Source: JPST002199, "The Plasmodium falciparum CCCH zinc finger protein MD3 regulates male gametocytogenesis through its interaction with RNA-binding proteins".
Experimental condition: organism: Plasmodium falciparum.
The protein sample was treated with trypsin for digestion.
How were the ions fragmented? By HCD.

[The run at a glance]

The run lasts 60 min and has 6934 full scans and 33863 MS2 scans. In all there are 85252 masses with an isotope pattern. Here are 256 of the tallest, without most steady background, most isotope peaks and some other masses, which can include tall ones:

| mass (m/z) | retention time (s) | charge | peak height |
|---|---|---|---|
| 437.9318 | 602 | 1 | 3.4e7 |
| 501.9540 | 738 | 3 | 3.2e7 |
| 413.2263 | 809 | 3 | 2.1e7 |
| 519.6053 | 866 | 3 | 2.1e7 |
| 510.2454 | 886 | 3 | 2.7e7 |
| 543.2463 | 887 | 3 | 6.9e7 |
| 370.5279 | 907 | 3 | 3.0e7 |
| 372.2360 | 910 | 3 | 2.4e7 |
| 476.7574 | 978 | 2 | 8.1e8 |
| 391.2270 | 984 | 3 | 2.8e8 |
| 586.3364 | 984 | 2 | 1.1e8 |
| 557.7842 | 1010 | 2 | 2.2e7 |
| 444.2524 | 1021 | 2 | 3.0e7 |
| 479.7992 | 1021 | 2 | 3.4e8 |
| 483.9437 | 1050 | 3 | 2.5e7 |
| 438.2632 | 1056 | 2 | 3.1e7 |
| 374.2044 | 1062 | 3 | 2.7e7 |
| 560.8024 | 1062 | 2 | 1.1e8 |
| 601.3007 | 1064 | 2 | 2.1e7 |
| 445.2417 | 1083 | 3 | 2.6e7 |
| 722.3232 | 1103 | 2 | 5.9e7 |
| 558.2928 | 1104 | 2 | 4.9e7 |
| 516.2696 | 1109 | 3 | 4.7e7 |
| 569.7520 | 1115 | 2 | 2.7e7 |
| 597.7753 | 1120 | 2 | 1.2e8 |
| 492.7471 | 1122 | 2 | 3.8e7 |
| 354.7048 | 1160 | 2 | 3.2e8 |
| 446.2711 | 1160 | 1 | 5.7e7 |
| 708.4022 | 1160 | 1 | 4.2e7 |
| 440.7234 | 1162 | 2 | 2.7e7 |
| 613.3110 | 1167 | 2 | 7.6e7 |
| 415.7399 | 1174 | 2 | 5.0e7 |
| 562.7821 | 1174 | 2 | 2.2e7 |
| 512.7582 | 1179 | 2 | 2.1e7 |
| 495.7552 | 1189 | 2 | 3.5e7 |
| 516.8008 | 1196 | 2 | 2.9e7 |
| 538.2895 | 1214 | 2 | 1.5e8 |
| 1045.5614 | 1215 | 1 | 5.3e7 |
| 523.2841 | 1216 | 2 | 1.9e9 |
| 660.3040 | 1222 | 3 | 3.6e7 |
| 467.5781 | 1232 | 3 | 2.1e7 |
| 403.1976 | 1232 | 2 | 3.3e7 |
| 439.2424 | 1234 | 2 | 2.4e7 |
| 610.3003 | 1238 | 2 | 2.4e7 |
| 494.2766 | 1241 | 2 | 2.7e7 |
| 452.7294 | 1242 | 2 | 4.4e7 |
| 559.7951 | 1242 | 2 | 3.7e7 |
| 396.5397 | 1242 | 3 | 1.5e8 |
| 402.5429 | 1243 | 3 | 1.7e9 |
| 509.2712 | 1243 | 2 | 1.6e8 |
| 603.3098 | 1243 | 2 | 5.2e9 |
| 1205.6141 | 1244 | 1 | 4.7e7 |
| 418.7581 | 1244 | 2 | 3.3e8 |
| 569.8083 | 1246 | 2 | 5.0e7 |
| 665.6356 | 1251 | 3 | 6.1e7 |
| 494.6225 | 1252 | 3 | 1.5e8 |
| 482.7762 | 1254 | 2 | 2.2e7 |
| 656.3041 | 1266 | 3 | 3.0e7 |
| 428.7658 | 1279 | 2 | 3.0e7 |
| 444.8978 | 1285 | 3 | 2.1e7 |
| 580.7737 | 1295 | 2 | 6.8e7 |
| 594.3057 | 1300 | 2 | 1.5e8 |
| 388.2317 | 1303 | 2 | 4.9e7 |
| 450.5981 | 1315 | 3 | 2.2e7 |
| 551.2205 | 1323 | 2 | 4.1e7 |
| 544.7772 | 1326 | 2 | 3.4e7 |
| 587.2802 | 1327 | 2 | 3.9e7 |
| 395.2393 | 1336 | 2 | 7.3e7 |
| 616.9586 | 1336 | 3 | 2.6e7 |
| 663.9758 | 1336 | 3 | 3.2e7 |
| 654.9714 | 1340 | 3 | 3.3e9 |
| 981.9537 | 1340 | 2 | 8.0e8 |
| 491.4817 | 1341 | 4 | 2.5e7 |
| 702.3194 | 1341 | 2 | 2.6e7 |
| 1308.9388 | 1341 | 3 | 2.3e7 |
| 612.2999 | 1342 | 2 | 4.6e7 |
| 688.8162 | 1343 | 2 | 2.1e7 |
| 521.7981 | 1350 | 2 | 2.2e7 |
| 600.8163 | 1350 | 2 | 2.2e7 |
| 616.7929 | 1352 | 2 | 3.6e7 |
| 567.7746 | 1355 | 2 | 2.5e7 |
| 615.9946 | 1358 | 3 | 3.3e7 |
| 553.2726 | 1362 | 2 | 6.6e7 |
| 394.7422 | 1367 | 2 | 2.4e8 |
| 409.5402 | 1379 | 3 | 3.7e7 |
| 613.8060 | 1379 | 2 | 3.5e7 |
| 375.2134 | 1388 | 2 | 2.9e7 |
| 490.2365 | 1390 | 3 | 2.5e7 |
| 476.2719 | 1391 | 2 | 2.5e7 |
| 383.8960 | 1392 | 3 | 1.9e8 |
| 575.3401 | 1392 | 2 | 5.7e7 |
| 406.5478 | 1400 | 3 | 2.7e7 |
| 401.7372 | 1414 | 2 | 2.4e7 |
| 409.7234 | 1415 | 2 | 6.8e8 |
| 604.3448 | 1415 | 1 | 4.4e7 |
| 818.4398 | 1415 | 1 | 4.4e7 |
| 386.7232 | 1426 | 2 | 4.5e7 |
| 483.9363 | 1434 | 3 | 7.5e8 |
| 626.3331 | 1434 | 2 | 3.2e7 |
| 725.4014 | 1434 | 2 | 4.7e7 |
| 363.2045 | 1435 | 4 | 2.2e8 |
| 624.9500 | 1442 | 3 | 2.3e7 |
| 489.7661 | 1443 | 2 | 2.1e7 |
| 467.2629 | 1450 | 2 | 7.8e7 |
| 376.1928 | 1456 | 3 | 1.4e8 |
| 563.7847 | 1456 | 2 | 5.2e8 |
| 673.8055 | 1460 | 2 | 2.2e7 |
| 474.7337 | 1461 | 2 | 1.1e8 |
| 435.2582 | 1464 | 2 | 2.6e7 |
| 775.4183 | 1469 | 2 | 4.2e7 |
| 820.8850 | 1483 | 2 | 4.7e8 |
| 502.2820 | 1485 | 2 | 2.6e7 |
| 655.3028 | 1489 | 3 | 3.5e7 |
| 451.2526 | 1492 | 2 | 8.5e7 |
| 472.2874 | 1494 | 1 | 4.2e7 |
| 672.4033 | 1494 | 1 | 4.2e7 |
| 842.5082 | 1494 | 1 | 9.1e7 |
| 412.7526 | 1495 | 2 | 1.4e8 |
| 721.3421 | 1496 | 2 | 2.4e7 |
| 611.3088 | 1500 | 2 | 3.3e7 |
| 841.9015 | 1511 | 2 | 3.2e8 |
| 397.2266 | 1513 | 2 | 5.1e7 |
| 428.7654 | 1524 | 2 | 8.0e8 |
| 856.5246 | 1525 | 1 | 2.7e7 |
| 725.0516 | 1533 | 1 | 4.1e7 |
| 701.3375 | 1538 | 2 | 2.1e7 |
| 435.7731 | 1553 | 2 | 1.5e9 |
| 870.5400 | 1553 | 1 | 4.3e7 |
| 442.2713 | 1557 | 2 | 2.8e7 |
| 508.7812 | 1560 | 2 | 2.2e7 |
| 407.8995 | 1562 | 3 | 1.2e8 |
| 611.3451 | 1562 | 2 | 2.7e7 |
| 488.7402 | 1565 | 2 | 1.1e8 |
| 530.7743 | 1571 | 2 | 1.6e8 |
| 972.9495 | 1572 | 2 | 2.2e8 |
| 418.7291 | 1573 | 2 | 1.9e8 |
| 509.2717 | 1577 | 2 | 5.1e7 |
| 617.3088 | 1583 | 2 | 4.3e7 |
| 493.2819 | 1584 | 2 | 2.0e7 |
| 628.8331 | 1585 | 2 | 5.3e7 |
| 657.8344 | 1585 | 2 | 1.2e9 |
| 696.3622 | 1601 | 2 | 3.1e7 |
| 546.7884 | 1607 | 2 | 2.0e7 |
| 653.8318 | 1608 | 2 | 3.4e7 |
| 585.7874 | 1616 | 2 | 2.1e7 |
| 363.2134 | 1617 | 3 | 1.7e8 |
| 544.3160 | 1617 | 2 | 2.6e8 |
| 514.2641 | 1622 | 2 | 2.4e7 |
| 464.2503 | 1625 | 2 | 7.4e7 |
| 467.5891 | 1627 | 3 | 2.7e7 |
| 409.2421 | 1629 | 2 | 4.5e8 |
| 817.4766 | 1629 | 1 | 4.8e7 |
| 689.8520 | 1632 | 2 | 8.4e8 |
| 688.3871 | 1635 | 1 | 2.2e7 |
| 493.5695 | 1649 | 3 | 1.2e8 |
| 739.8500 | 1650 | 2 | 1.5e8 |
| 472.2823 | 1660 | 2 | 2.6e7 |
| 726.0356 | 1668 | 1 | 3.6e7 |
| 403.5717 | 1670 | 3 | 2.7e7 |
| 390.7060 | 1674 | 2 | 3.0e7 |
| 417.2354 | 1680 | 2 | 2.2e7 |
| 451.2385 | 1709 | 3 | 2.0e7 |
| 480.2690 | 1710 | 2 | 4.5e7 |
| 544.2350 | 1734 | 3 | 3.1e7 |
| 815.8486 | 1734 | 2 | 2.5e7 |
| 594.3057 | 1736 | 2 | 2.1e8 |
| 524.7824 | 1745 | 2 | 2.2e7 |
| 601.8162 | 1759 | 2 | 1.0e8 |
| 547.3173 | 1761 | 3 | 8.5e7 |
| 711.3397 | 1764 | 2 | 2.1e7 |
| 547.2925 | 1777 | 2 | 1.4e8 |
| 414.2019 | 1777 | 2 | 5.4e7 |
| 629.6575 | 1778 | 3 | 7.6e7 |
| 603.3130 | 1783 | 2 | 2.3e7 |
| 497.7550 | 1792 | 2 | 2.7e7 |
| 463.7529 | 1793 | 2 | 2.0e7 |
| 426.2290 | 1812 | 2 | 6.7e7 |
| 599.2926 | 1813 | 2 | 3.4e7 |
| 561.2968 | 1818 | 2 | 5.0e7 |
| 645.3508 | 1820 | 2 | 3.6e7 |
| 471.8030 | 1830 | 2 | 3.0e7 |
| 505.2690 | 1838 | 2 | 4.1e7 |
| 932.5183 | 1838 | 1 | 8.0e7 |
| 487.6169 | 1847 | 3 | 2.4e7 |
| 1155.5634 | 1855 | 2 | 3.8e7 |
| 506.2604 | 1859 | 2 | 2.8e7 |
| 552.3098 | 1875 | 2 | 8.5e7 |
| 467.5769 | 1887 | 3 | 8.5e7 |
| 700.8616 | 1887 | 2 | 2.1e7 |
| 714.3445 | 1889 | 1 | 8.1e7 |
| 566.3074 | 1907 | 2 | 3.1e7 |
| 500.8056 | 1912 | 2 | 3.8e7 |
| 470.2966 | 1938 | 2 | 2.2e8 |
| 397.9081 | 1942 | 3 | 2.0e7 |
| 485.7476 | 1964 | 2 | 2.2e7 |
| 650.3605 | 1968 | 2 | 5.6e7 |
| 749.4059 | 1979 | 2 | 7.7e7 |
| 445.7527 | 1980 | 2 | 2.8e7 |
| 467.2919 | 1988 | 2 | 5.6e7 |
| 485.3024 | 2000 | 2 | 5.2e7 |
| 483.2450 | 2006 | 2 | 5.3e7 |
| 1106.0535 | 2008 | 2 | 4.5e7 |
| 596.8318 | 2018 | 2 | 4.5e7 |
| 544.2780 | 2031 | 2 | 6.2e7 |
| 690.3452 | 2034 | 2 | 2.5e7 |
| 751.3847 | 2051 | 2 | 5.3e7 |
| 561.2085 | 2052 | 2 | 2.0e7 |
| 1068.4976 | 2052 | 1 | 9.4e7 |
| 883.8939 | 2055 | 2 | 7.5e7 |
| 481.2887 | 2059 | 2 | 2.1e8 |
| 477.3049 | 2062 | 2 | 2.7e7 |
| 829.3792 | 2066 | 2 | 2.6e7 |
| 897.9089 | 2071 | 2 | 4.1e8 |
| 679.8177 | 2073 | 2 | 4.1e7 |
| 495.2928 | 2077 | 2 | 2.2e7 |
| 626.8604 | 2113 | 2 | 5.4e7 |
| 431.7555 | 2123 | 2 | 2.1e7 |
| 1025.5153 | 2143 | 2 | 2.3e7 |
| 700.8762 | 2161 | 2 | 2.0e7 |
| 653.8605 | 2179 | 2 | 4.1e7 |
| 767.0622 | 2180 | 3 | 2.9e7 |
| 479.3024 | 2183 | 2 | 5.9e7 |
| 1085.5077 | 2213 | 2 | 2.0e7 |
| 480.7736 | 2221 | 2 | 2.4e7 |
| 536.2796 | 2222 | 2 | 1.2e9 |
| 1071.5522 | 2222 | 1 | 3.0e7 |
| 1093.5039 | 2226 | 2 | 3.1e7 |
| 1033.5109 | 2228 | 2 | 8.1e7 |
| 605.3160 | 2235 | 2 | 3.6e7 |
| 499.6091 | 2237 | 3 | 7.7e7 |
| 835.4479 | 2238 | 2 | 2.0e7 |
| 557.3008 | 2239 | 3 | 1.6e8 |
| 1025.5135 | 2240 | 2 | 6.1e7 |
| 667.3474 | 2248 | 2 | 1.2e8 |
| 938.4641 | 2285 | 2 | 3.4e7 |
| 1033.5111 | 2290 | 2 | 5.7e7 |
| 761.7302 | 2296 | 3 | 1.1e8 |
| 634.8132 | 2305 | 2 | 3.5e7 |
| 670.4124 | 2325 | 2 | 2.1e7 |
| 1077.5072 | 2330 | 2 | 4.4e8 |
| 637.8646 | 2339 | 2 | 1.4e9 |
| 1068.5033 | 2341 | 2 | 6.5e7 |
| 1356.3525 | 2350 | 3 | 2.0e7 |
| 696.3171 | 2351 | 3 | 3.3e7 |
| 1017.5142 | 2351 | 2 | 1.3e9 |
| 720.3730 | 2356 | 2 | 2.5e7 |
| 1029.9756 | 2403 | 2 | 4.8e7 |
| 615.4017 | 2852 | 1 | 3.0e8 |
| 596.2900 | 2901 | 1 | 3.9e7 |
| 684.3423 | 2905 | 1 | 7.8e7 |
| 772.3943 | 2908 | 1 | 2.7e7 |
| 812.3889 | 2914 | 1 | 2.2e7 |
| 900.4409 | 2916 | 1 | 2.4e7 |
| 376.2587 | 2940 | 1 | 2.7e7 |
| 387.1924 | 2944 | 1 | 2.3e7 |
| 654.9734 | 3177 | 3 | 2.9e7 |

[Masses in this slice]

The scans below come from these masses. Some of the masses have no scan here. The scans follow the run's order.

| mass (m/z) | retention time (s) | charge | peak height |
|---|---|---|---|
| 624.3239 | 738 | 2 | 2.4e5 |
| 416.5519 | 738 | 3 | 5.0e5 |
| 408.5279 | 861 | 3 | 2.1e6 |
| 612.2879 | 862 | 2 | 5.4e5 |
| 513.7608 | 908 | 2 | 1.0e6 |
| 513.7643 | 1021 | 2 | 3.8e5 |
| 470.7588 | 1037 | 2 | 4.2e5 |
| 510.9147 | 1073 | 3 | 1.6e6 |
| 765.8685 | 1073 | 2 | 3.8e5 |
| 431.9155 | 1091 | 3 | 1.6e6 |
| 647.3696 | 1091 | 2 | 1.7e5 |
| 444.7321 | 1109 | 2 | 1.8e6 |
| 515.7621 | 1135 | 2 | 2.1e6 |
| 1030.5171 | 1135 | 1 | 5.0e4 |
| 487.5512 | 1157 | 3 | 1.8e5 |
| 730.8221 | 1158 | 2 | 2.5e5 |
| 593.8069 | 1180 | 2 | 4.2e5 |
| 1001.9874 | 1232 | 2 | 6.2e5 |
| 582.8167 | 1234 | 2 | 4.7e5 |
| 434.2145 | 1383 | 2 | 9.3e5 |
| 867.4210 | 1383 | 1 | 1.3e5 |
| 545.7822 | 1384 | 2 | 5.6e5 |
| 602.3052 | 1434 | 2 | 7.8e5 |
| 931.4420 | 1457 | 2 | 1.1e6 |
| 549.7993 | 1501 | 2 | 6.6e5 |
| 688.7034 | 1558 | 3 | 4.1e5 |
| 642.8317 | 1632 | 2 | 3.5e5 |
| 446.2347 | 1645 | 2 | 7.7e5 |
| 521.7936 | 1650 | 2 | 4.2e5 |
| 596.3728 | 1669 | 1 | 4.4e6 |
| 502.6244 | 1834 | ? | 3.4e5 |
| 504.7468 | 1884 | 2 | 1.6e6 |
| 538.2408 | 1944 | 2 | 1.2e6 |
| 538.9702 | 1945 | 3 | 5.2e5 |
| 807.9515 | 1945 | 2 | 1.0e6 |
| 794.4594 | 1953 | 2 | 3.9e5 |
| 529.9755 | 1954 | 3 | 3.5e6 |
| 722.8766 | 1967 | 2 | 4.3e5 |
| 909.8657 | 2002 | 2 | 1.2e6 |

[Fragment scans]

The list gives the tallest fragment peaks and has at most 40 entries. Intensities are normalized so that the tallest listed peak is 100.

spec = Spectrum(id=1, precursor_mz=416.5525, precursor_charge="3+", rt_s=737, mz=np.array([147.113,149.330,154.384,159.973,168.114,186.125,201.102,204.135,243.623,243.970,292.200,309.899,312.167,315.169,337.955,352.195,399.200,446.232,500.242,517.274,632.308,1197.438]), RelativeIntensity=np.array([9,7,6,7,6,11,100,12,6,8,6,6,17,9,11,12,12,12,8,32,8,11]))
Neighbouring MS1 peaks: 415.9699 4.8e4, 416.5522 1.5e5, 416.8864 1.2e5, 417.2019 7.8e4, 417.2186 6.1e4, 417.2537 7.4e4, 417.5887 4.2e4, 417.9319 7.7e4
Sequence: KKMDEVANQGK
Estimated confidence: 99%
Next best: -
Assignments: y1+ at 147.113, y2+ at 204.135, y4+ at 446.232, y5+ at 517.274, b5+ at 632.308, y2-H2O+ at 186.125, y3-NH3+ at 315.169, y5-NH3+ at 500.242, b4-NH3++ at 243.623

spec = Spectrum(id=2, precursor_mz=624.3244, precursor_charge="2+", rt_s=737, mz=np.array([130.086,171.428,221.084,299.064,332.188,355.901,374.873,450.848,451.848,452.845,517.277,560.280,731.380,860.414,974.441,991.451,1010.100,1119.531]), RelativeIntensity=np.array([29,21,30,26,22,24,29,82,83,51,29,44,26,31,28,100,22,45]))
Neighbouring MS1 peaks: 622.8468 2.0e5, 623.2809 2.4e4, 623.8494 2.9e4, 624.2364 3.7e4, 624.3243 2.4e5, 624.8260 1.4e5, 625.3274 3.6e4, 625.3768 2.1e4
Sequence: KKMDEVANQGK
Estimated confidence: 99%
Next best: -
Assignments: y3+ at 332.188, y5+ at 517.277, y8+ at 860.414, y9+ at 991.451, y10+ at 1119.531, y10++ at 560.280, b6+ at 731.380, y1-NH3+ at 130.086, y9-NH3+ at 974.441

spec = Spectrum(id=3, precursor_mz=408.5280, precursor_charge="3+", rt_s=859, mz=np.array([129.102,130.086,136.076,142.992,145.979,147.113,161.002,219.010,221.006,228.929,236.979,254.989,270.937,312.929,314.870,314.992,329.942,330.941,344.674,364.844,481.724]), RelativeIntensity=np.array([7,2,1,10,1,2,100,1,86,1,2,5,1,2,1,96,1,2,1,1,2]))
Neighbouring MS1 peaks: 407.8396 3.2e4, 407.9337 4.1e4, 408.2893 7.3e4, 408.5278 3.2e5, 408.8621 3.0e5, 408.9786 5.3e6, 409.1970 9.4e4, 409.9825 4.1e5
Sequence: DKEYHEQFK
Estimated confidence: 90%
Next best: -
Assignments: y1+ at 147.113, y5++ at 344.674, y1-H2O+ at 129.102, y1-NH3+ at 130.086, y7-H2O++ at 481.724, imm Y at 136.076

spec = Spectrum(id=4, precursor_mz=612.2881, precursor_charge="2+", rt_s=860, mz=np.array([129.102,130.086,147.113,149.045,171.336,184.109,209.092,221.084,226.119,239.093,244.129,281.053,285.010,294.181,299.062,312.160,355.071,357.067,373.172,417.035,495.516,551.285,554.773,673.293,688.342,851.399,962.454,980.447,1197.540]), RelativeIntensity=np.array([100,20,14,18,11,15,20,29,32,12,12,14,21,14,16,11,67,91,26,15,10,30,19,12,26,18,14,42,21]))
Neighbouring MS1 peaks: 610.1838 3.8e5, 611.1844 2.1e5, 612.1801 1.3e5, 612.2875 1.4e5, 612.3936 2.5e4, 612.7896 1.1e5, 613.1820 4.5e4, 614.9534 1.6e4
Sequence: DKEYHEQFK
Estimated confidence: 99%
Next best: -
Assignments: y1+ at 147.113, y2+ at 294.181, y4+ at 551.285, y5+ at 688.342, y6+ at 851.399, y7+ at 980.447, y8++ at 554.773, b2+ at 244.129, b3+ at 373.172, b5+ at 673.293, y1-H2O+ at 129.102, y1-NH3+ at 130.086, b2-H2O+ at 226.119

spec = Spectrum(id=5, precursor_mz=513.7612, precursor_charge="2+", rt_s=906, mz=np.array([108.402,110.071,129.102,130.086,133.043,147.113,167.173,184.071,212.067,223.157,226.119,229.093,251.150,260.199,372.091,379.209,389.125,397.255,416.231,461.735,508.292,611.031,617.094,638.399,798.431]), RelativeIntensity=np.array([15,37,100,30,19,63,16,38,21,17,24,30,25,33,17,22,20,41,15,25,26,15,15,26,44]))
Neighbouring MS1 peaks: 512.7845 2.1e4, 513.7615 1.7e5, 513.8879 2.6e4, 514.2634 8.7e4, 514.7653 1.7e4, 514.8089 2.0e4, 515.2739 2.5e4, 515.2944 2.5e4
Sequence: NNC[Carbamidomethyl]LQHIK
Estimated confidence: 99%
Next best: -
Assignments: y1+ at 147.113, y2+ at 260.199, y3+ at 397.255, y5+ at 638.399, y6+ at 798.431, b2+ at 229.093, b3+ at 389.125, y1-H2O+ at 129.102, y1-NH3+ at 130.086, y4-NH3+ at 508.292, b2-NH3+ at 212.067, internal HI-CO at 223.157, internal HI at 251.150, internal LQH at 379.209, imm H at 110.071, imm C(cam) at 133.043

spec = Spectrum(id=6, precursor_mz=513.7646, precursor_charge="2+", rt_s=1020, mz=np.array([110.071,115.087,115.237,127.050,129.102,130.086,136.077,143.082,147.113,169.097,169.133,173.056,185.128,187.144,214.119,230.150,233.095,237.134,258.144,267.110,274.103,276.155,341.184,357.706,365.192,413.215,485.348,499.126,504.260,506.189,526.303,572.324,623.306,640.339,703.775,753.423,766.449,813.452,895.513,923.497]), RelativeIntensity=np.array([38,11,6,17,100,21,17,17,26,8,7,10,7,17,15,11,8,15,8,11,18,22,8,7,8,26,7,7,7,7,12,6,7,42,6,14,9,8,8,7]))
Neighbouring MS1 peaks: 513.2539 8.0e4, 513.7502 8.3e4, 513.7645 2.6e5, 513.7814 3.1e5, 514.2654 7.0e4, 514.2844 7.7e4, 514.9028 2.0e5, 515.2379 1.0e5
Sequence: GDTINIHEK
Estimated confidence: 99%
Next best: -
Assignments: y1+ at 147.113, y2+ at 276.155, y3+ at 413.215, y4+ at 526.303, y5+ at 640.339, y6+ at 753.423, b2+ at 173.056, b3+ at 274.103, y1-H2O+ at 129.102, y1-NH3+ at 130.086, y2-H2O+ at 258.144, y5-NH3+ at 623.306, internal HE at 267.110, internal NIH at 365.192, imm H at 110.071

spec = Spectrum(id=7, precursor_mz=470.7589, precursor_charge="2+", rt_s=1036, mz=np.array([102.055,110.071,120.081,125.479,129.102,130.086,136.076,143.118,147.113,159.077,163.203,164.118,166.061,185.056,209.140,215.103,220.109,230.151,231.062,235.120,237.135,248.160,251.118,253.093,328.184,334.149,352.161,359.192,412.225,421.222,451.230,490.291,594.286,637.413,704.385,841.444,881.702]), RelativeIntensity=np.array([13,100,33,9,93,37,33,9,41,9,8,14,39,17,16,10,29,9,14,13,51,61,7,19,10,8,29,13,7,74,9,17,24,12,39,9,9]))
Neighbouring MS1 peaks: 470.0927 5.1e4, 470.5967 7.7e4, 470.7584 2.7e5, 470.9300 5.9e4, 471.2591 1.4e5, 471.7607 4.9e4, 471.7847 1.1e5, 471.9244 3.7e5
Sequence: VHDVLETK
Estimated confidence: 99%
Next best: -
Assignments: y1+ at 147.113, y2+ at 248.160, y4+ at 490.291, y6+ at 704.385, y7+ at 841.444, y7++ at 421.222, b2+ at 237.135, b3+ at 352.161, b4+ at 451.230, y1-H2O+ at 129.102, y1-NH3+ at 130.086, y2-H2O+ at 230.151, y3-H2O+ at 359.192, y7-H2O++ at 412.225, b3-H2O+ at 334.149, a2+ at 209.140, internal DV at 215.103, internal HD at 253.093, internal DVL at 328.184, imm E at 102.055, imm H at 110.071

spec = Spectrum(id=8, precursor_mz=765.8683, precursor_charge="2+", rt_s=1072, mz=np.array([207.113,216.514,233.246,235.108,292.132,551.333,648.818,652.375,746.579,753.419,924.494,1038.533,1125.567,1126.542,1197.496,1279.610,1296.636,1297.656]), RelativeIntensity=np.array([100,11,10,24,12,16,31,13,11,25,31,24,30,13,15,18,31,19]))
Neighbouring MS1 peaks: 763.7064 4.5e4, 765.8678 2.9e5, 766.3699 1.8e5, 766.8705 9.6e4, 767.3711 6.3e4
Sequence: SFGNSNGNTTFTRK
Estimated confidence: 99%
Next best: -
Assignments: y4+ at 551.333, y5+ at 652.375, y6+ at 753.419, y8+ at 924.494, y9+ at 1038.533, y10+ at 1125.567, y12+ at 1296.636, y12++ at 648.818, b2+ at 235.108, b3+ at 292.132, y12-NH3+ at 1279.610, a2+ at 207.113

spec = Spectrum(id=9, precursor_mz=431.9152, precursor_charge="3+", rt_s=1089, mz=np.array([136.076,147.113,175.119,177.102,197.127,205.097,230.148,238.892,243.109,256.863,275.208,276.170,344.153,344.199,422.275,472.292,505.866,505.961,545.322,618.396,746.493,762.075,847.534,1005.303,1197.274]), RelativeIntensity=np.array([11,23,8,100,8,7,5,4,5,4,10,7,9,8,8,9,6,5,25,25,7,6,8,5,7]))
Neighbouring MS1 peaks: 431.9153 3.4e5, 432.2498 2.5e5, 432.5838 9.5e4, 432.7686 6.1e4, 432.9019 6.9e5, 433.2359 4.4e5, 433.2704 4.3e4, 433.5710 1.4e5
Sequence: GFGGQTKPVFKK
Estimated confidence: 99%
Next best: -
Assignments: y1+ at 147.113, y2+ at 275.208, y3+ at 422.275, y5+ at 618.396, y6+ at 746.493, y7+ at 847.534, y10++ at 545.322, b2+ at 205.097, a2+ at 177.102, internal PV at 197.127, internal TK at 230.148, internal GGQ at 243.109, internal FK at 276.170, internal PVF at 344.199, internal KPVF at 472.292

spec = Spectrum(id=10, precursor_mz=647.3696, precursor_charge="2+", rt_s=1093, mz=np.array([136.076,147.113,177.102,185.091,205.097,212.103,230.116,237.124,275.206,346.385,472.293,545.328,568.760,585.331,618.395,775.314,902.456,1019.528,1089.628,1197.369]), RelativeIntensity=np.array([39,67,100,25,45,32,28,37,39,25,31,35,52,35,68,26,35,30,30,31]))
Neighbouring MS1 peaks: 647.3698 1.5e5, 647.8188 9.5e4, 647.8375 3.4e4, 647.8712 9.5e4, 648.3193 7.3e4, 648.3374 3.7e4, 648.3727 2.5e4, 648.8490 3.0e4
The same neutral mass as scan 9, at another charge and at about the same time. The peaks in common include that scan's b2+, y1+, y2+, y5+ and y10++.
Sequence: GFGGQTKPVFKK
Estimated confidence: 90%
Next best: -
Assignments: y1+ at 147.113, y2+ at 275.206, y5+ at 618.395, y10+ at 1089.628, y10++ at 545.328, b2+ at 205.097, b10+ at 1019.528, a2+ at 177.102, internal KPVF at 472.293

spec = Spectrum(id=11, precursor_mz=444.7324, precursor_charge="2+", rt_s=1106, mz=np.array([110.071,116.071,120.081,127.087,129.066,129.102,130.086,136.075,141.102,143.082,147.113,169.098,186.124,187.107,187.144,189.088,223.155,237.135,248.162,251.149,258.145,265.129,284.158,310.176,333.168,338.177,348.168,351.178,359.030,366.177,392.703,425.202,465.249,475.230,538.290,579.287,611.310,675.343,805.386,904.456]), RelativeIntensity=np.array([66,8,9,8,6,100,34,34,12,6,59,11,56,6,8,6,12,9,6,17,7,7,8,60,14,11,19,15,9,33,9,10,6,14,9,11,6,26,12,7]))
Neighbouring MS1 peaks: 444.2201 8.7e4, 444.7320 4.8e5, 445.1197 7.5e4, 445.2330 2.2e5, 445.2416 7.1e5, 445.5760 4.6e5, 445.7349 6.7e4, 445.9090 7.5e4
Sequence: NVHLDYK
Estimated confidence: 95%
Next best: -
Assignments: y1+ at 147.113, y2+ at 310.176, y3+ at 425.202, y4+ at 538.290, y5+ at 675.343, y5++ at 338.177, b3+ at 351.178, b5+ at 579.287, y1-H2O+ at 129.102, y1-NH3+ at 130.086, b3-H2O+ at 333.168, a2+ at 186.124, internal HL-CO at 223.155, internal VH at 237.135, internal HL at 251.149, internal HLD at 366.177, internal VHLD at 465.249, imm H at 110.071, imm Y at 136.075

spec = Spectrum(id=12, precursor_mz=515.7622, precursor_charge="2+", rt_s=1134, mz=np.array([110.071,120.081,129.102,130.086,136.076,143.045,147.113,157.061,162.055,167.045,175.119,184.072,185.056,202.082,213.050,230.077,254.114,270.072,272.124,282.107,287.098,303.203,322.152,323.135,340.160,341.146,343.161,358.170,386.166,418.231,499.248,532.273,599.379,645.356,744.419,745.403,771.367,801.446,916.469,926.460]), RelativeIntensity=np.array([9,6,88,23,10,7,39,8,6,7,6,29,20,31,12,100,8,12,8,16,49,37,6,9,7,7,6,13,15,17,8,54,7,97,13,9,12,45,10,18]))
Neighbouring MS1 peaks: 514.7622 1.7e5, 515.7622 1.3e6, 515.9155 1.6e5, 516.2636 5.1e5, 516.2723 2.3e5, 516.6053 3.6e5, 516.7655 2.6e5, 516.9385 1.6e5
Sequence: NDGVINDGVK
Estimated confidence: 99%
Next best: -
Assignments: y1+ at 147.113, y3+ at 303.203, y4+ at 418.231, y5+ at 532.273, y6+ at 645.356, y7+ at 744.419, y8+ at 801.446, y9+ at 916.469, b2+ at 230.077, b3+ at 287.098, b4+ at 386.166, b5+ at 499.248, y1-H2O+ at 129.102, y1-NH3+ at 130.086, b2-NH3+ at 213.050, b3-NH3+ at 270.072, a2+ at 202.082, a4+ at 358.170, internal DGV at 272.124, internal IND at 343.161

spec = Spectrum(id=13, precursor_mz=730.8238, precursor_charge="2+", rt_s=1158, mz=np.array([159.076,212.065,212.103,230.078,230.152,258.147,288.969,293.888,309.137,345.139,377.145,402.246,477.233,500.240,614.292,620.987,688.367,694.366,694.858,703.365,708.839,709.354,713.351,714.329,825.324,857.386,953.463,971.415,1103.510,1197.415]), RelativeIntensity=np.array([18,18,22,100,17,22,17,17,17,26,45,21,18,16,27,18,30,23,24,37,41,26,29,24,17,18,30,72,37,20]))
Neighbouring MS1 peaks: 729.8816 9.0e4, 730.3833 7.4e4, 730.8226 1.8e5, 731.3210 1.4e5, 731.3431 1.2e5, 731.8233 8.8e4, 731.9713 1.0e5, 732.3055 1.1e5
Sequence: DNFLNDQSNEHK
Estimated confidence: 90%
Next best: -
Assignments: y5+ at 614.292, y7+ at 857.386, y8+ at 971.415, b2+ at 230.078, b3+ at 377.145, b2-H2O+ at 212.065

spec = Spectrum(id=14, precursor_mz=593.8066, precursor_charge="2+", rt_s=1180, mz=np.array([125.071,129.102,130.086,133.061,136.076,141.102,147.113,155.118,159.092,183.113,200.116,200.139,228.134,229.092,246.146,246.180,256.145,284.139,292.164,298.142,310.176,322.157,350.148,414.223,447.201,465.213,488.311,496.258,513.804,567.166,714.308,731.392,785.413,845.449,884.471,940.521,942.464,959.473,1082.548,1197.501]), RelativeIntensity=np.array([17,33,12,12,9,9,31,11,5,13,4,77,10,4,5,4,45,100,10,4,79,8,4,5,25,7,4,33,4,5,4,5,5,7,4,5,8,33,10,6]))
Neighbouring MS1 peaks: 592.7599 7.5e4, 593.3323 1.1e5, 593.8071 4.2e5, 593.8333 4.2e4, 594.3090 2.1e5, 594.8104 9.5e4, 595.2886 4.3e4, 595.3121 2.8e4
Sequence: NINNNEEIVK
Estimated confidence: 99%
Next best: -
Assignments: y1+ at 147.113, y2+ at 246.180, y4+ at 488.311, y6+ at 731.392, y7+ at 845.449, y8+ at 959.473, b2+ at 228.134, y1-H2O+ at 129.102, y1-NH3+ at 130.086, y7-H2O++ at 414.223, y8-NH3+ at 942.464, a2+ at 200.139

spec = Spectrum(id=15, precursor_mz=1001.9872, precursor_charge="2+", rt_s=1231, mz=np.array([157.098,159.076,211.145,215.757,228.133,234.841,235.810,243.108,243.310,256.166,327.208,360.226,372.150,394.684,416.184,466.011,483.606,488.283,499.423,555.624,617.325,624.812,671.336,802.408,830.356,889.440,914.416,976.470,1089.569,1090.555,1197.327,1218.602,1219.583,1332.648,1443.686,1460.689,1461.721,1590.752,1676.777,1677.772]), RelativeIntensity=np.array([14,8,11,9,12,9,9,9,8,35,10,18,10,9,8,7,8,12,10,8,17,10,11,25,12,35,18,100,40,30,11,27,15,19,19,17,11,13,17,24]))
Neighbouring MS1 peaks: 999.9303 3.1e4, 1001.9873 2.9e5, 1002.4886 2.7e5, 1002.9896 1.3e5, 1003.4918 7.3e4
Sequence: VGVASEQNEISSGQEQNVK
Estimated confidence: 99%
Next best: -
Assignments: y3+ at 360.226, y4+ at 488.283, y5+ at 617.325, y7+ at 802.408, y8+ at 889.440, y9+ at 976.470, y10+ at 1089.569, y11+ at 1218.602, y12+ at 1332.648, y13+ at 1460.689, y15+ at 1676.777, b2+ at 157.098, b3+ at 256.166, b4+ at 327.208, b7+ at 671.336, b9+ at 914.416, y13-NH3+ at 1443.686, internal AS at 159.076, internal GVA at 228.133, internal QN at 243.108, internal EQN at 372.150, y15+ iso1 at 1677.772

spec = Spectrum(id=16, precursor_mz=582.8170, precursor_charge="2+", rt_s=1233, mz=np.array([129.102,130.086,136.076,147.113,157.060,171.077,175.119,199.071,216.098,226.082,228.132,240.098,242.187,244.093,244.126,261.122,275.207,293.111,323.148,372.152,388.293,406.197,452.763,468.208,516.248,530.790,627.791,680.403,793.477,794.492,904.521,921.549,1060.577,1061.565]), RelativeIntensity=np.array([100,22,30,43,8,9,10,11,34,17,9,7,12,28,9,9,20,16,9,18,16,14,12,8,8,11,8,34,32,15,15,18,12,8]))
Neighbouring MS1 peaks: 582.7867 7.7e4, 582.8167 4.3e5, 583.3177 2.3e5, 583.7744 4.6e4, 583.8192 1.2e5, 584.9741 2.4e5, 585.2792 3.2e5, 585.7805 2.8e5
Sequence: NEQLYELKK
Estimated confidence: 99%
Next best: -
Assignments: y1+ at 147.113, y2+ at 275.207, y3+ at 388.293, y5+ at 680.403, y6+ at 793.477, y7+ at 921.549, b2+ at 244.093, b3+ at 372.152, y1-H2O+ at 129.102, y1-NH3+ at 130.086, y7-NH3+ at 904.521, y7-NH3++ at 452.763, b2-H2O+ at 226.082, b4-NH3+ at 468.208, a2+ at 216.098, internal LK at 242.187, internal YE at 293.111, internal LYE at 406.197, imm Y at 136.076

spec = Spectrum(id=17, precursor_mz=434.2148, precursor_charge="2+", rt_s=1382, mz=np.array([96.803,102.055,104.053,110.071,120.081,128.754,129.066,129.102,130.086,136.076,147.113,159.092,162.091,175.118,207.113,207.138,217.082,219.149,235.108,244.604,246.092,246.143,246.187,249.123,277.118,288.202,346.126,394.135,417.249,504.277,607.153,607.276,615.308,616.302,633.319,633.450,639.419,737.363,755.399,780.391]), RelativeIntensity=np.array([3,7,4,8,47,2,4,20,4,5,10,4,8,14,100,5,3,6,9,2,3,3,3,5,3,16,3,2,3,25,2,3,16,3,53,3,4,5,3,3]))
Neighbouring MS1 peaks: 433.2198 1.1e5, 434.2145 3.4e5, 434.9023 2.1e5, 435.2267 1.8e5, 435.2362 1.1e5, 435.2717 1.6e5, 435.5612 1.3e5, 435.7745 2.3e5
Sequence: SFESELR
Estimated confidence: 99%
Next best: -
Assignments: y1+ at 175.118, y2+ at 288.202, y3+ at 417.249, y4+ at 504.277, y5+ at 633.319, y6+ at 780.391, b2+ at 235.108, y5-H2O+ at 615.308, a2+ at 207.113, internal ES at 217.082, internal FE-CO at 249.123, internal FE at 277.118, internal ESE at 346.126, imm E at 102.055, imm F at 120.081

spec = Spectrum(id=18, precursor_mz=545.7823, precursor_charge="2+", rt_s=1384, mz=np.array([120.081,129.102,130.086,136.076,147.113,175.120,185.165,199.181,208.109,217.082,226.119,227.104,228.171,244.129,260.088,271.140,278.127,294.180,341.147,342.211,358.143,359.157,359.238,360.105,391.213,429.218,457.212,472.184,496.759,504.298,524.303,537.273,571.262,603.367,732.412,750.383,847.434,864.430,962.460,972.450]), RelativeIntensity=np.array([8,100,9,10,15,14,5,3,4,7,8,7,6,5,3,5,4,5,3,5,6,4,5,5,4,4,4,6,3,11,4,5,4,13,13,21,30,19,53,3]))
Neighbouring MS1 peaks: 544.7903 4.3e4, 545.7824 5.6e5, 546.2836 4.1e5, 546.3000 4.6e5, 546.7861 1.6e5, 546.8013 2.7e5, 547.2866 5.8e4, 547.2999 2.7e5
Sequence: KDDEVLICR
Estimated confidence: 99%
Next best: -
Assignments: y1+ at 175.120, y2+ at 278.127, y3+ at 391.213, y4+ at 504.298, y5+ at 603.367, y6+ at 732.412, y7+ at 847.434, y8+ at 962.460, b2+ at 244.129, b3+ at 359.157, b2-H2O+ at 226.119, b2-NH3+ at 227.104, b3-H2O+ at 341.147, prec-NH3++ at 537.273, internal DDE at 360.105

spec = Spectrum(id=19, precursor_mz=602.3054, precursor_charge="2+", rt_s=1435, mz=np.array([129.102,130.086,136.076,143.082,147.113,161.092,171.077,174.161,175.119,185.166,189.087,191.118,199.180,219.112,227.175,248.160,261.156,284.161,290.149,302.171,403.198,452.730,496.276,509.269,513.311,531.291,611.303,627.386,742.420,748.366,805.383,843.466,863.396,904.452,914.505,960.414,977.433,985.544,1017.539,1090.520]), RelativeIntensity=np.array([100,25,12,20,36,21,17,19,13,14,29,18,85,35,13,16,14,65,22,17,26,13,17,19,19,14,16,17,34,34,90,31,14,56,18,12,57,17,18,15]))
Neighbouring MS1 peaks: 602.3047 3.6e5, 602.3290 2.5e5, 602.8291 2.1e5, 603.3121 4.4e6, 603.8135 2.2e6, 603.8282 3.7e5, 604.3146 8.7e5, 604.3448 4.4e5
Sequence: IINDMNNELK
Estimated confidence: 99%
Next best: -
Assignments: y1+ at 147.113, y6+ at 748.366, y7+ at 863.396, y8+ at 977.433, y9+ at 1090.520, b2+ at 227.175, y1-H2O+ at 129.102, y1-NH3+ at 130.086, y8-NH3+ at 960.414, a2+ at 199.180

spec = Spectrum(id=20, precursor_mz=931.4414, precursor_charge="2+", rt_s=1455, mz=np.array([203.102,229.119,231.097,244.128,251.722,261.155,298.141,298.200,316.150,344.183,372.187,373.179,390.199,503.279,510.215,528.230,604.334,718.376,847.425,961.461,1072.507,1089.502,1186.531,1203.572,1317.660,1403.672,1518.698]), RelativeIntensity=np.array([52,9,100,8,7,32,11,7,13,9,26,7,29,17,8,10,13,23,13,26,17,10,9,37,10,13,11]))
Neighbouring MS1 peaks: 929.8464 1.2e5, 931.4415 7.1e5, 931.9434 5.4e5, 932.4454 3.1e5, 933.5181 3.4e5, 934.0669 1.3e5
Sequence: TELDSLNQNENTIENK
Estimated confidence: 99%
Next best: -
Assignments: y2+ at 261.155, y3+ at 390.199, y4+ at 503.279, y5+ at 604.334, y6+ at 718.376, y7+ at 847.425, y8+ at 961.461, y9+ at 1089.502, y10+ at 1203.572, y12+ at 1403.672, y13+ at 1518.698, b2+ at 231.097, b3+ at 344.183, y2-NH3+ at 244.128, y3-H2O+ at 372.187, y3-NH3+ at 373.179, y9-NH3+ at 1072.507, y10-NH3+ at 1186.531, b5-H2O+ at 528.230, a2+ at 203.102, internal LD at 229.119, internal LDS-H2O at 298.141, internal LDS at 316.150

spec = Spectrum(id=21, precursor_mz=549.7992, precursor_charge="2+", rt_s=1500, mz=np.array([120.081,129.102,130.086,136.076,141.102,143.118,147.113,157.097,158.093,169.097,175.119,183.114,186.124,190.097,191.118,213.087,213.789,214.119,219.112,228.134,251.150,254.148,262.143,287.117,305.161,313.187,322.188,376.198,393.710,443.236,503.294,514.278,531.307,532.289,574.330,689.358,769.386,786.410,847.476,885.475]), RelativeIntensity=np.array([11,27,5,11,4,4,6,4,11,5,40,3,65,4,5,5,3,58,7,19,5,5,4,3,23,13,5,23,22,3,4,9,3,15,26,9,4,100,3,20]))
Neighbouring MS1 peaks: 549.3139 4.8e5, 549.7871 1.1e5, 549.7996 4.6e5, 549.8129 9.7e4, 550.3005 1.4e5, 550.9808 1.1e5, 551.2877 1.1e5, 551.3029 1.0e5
Sequence: NVVPDASGLAR
Estimated confidence: 99%
Next best: -
Assignments: y1+ at 175.119, y5+ at 503.294, y6+ at 574.330, y7+ at 689.358, y8+ at 786.410, y8++ at 393.710, y9+ at 885.475, b2+ at 214.119, b3+ at 313.187, y1-NH3+ at 158.093, y8-NH3+ at 769.386, a2+ at 186.124, internal PD at 213.087

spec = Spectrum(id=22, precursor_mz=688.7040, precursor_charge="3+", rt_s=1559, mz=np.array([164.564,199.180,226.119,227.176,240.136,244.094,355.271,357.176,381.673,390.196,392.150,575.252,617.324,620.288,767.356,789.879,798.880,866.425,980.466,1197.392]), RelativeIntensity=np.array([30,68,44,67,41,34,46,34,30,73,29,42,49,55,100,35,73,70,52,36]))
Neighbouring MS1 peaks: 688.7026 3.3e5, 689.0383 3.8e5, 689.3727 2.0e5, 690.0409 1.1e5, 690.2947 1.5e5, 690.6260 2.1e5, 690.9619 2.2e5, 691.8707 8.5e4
Sequence: KLLIESGTNKNVFTENEK
Estimated confidence: 90%
Next best: -
Assignments: y3+ at 390.196, y5+ at 620.288, y6+ at 767.356, y7+ at 866.425, y8+ at 980.466, y14++ at 798.880, b3+ at 355.271, y14-H2O++ at 789.879, internal LL-CO at 199.180, internal LL at 227.176, internal EN at 244.094

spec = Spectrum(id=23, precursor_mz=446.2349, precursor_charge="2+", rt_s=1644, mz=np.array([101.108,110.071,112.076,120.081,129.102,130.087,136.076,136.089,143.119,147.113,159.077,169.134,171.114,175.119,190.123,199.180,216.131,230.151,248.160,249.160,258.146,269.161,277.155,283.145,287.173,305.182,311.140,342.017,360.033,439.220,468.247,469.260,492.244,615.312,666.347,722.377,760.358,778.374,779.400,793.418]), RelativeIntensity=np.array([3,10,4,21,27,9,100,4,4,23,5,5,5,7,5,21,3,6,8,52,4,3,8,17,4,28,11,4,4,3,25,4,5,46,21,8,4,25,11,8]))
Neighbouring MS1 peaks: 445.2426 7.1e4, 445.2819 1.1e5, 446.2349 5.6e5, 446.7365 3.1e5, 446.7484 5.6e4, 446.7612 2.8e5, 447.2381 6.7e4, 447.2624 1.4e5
Sequence: LYFYGTK
Estimated confidence: 99%
Next best: -
Assignments: y1+ at 147.113, y2+ at 248.160, y3+ at 305.182, y4+ at 468.247, y5+ at 615.312, y6+ at 778.374, b2+ at 277.155, y1-H2O+ at 129.102, y1-NH3+ at 130.087, y2-H2O+ at 230.151, y3-H2O+ at 287.173, y6-H2O+ at 760.358, a2+ at 249.160, internal GT at 159.077, internal YF-CO at 283.145, internal YF at 311.140, imm K at 101.108, imm F at 120.081, imm Y at 136.076

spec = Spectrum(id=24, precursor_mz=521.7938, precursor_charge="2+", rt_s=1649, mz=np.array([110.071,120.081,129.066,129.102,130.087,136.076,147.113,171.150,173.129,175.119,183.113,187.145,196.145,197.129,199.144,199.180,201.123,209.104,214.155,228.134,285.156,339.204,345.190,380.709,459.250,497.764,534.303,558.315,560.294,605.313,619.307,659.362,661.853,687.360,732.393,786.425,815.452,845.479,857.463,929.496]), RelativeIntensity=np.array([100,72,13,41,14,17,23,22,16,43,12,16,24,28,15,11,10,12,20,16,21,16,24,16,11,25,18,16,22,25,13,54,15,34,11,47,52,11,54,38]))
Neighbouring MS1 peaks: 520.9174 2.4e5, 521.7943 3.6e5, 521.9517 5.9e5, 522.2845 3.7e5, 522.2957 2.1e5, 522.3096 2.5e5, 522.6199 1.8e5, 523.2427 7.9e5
Sequence: INGVVQAWR
Estimated confidence: 99%
Next best: -
Assignments: y1+ at 175.119, y4+ at 560.294, y5+ at 659.362, y7+ at 815.452, y8+ at 929.496, b2+ at 228.134, b3+ at 285.156
Likely also present: QLLGSAHAVEVFHR [z=3] - y3+ at 459.250, y4+ at 558.315, y5+ at 687.360, y6+ at 786.425, y7+ at 857.463

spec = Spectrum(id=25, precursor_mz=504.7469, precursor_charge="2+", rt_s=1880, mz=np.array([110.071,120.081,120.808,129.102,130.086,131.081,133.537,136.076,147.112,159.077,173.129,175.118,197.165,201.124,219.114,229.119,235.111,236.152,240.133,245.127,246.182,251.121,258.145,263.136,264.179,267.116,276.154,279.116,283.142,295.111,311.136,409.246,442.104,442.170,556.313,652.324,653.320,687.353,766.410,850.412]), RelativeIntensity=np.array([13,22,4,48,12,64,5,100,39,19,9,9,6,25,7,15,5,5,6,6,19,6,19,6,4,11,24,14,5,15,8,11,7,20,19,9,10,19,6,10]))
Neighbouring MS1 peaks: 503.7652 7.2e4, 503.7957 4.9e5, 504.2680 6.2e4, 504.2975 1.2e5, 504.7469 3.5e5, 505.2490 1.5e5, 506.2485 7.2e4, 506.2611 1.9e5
Sequence: SAYMFYVK
Estimated confidence: 99%
Next best: -
Assignments: y1+ at 147.112, y2+ at 246.182, y3+ at 409.246, y4+ at 556.313, y5+ at 687.353, y6+ at 850.412, b2+ at 159.077, y1-H2O+ at 129.102, y1-NH3+ at 130.086, a2+ at 131.081, internal MF-CO at 251.121, internal YM-CO at 267.116, internal MF at 279.116, internal FY-CO at 283.142, internal YM at 295.111, internal FY at 311.136, imm F at 120.081, imm Y at 136.076

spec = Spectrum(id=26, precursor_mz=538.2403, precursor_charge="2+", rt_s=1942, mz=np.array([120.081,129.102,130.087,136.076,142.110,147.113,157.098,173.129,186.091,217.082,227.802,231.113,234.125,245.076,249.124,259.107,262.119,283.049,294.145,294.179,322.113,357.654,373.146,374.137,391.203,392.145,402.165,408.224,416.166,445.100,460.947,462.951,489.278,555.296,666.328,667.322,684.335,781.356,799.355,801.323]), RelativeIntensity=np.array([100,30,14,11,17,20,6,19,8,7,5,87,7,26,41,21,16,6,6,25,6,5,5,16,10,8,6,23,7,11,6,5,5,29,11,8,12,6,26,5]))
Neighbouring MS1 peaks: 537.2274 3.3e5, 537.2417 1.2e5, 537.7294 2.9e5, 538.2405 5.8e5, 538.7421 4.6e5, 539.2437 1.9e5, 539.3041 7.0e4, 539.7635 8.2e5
Sequence: EFDEFNFK
Estimated confidence: 99%
Next best: -
Assignments: y1+ at 147.113, y2+ at 294.179, y3+ at 408.224, y4+ at 555.296, y5+ at 684.335, y6+ at 799.355, b3+ at 392.145, y1-H2O+ at 129.102, y1-NH3+ at 130.087, y3-NH3+ at 391.203, y5-H2O+ at 666.328, y6-H2O+ at 781.356, b2-H2O+ at 259.107, b3-H2O+ at 374.137, a2+ at 249.124, internal DE-CO at 217.082, internal FN-CO at 234.125, internal DE at 245.076, internal FN at 262.119, imm F at 120.081

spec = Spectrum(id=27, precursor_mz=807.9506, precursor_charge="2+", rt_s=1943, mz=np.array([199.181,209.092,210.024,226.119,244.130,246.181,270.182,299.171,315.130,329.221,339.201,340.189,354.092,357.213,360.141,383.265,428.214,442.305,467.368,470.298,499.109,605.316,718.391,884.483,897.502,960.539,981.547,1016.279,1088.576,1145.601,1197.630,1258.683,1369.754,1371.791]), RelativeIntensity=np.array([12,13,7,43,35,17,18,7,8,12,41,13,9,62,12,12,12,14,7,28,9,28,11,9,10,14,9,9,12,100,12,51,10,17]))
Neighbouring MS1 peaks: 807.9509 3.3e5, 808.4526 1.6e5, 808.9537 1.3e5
Sequence: DKLIGQEIITEEVK
Estimated confidence: 99%
Next best: -
Assignments: y2+ at 246.181, y5+ at 605.316, y6+ at 718.391, y8+ at 960.539, y9+ at 1088.576, y10+ at 1145.601, y11+ at 1258.683, y12+ at 1371.791, b2+ at 244.130, b3+ at 357.213, b4+ at 470.298, b8+ at 897.502, b2-H2O+ at 226.119, b3-H2O+ at 339.201, b3-NH3+ at 340.189, a3+ at 329.221, a4+ at 442.305, internal IGQ at 299.171, internal GQE at 315.130, internal TEE at 360.141, internal IGQE at 428.214

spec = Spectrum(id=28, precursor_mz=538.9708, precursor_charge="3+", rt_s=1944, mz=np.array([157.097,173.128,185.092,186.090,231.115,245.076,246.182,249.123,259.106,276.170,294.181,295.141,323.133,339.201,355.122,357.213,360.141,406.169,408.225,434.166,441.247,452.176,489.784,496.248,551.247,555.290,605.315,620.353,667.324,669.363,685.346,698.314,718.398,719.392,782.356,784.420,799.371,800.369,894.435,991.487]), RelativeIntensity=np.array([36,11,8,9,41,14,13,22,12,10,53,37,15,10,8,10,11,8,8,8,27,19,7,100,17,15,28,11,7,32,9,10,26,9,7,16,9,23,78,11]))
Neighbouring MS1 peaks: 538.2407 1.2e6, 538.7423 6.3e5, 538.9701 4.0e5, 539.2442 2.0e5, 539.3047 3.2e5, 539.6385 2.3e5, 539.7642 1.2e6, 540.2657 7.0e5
The same neutral mass as scan 27, at another charge and at about the same time. Shared peaks include that scan's b3+, y2+, y5+ and y6+.
Sequence: DKLIGQEIITEEVK
Estimated confidence: 90%
Next best: -
Assignments: y2+ at 246.182, y5+ at 605.315, y6+ at 718.398, b3+ at 357.213, b7+ at 784.420, b3-H2O+ at 339.201

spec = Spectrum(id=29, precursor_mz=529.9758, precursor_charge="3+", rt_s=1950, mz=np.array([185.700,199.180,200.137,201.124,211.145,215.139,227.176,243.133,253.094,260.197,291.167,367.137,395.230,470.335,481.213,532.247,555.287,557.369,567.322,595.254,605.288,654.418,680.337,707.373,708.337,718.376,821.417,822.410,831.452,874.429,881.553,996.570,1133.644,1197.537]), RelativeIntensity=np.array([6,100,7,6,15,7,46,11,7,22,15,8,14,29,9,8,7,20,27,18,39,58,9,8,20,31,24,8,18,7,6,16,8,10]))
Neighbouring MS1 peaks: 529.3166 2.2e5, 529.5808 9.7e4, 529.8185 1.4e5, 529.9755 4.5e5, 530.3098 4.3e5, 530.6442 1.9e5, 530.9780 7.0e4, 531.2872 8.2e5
Sequence: IIEVHDNIPSPIIK
Estimated confidence: 99%
Next best: -
Assignments: y2+ at 260.197, y4+ at 470.335, y5+ at 557.369, y6+ at 654.418, y8+ at 881.553, y9+ at 996.570, y10+ at 1133.644, y10++ at 567.322, b2+ at 227.176, b6+ at 707.373, b7+ at 821.417, a2+ at 199.180, internal IP at 211.145, internal IE-CO at 215.139, internal IE at 243.133, internal HD at 253.094, internal HDN at 367.137, internal IPSP at 395.230

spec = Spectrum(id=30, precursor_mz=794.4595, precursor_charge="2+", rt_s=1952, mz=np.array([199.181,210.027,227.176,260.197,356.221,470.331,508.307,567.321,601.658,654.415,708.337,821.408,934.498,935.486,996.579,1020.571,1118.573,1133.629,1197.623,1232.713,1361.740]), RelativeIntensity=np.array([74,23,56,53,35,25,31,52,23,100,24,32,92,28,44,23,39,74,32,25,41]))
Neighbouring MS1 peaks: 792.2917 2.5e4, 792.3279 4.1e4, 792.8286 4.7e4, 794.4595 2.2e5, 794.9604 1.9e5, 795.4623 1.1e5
The same neutral mass as scan 29, in a different charge state and at about the same time. The peaks in common include that scan's b2+, b7+, y2+, y4+, y6+, y9+, y10+ and y10++.
Sequence: IIEVHDNIPSPIIK
Estimated confidence: 99%
Next best: -
Assignments: y2+ at 260.197, y4+ at 470.331, y6+ at 654.415, y9+ at 996.579, y10+ at 1133.629, y10++ at 567.321, y11+ at 1232.713, y12+ at 1361.740, b2+ at 227.176, b3+ at 356.221, b7+ at 821.408, b8+ at 934.498, b10+ at 1118.573, b11-H2O+ at 1197.623, a2+ at 199.181

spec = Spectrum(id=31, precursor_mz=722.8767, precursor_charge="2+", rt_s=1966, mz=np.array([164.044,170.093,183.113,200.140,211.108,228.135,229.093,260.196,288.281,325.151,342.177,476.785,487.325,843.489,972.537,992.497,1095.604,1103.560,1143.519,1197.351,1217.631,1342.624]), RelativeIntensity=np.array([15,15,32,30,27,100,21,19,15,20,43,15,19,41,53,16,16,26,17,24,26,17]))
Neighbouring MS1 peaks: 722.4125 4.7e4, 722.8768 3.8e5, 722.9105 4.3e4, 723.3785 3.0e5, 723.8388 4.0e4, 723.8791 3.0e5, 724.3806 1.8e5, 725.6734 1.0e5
Sequence: LNNMEENINILK
Estimated confidence: 99%
Next best: -
Assignments: y2+ at 260.196, y4+ at 487.325, y7+ at 843.489, y8+ at 972.537, y9+ at 1103.560, y10+ at 1217.631, b2+ at 228.135, b3+ at 342.177, b2-NH3+ at 211.108, b3-NH3+ at 325.151, a2+ at 200.140, internal NN at 229.093

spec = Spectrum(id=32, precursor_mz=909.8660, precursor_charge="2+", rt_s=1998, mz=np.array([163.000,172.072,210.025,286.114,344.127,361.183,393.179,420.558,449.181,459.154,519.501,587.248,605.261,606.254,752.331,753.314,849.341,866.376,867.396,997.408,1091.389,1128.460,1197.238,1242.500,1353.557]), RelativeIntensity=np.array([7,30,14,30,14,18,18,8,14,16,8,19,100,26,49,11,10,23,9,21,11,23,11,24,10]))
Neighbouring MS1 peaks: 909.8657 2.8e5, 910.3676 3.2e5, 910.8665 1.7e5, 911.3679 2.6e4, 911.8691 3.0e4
Sequence: NGNYQNMMNFPDMDK
Estimated confidence: 99%
Next best: -
Assignments: y3+ at 393.179, y5+ at 605.261, y6+ at 752.331, y7+ at 866.376, y8+ at 997.408, y9+ at 1128.460, y10+ at 1242.500, b2+ at 172.072, b3+ at 286.114, b4+ at 449.181, y5-H2O+ at 587.248, y7-NH3+ at 849.341, internal PDM at 344.127, internal PDMD at 459.154

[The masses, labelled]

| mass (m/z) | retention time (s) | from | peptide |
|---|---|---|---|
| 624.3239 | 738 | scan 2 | KKMDEVANQGK |
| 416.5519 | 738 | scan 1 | KKMDEVANQGK |
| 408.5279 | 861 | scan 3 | DKEYHEQFK |
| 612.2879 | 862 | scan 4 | DKEYHEQFK |
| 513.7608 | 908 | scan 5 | NNC[Carbamidomethyl]LQHIK |
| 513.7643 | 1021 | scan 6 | GDTINIHEK |
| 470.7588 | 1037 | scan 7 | VHDVLETK |
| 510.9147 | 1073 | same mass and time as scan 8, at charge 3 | SFGNSNGNTTFTRK |
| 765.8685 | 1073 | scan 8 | SFGNSNGNTTFTRK |
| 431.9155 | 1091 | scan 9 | GFGGQTKPVFKK |
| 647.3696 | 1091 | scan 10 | GFGGQTKPVFKK |
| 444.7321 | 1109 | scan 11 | NVHLDYK |
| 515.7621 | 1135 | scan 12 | NDGVINDGVK |
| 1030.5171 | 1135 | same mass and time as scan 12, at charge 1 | NDGVINDGVK |
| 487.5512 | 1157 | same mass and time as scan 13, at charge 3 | DNFLNDQSNEHK |
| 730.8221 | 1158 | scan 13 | DNFLNDQSNEHK |
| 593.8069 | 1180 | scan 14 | NINNNEEIVK |
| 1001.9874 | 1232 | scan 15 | VGVASEQNEISSGQEQNVK |
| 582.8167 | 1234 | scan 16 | NEQLYELKK |
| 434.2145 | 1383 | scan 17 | SFESELR |
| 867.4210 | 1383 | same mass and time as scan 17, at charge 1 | SFESELR |
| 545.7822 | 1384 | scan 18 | KDDEVLICR |
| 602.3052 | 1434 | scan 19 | IINDMNNELK |
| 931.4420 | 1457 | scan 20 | TELDSLNQNENTIENK |
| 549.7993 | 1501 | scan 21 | NVVPDASGLAR |
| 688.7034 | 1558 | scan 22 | KLLIESGTNKNVFTENEK |
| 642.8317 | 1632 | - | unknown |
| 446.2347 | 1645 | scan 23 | LYFYGTK |
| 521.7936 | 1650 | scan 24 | INGVVQAWR |
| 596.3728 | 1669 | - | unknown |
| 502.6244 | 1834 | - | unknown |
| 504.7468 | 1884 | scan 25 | SAYMFYVK |
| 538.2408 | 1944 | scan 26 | EFDEFNFK |
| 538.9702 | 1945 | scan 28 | DKLIGQEIITEEVK |
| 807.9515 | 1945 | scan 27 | DKLIGQEIITEEVK |
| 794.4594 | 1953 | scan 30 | IIEVHDNIPSPIIK |
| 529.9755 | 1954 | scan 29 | IIEVHDNIPSPIIK |
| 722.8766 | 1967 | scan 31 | LNNMEENINILK |
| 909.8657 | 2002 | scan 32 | NGNYQNMMNFPDMDK |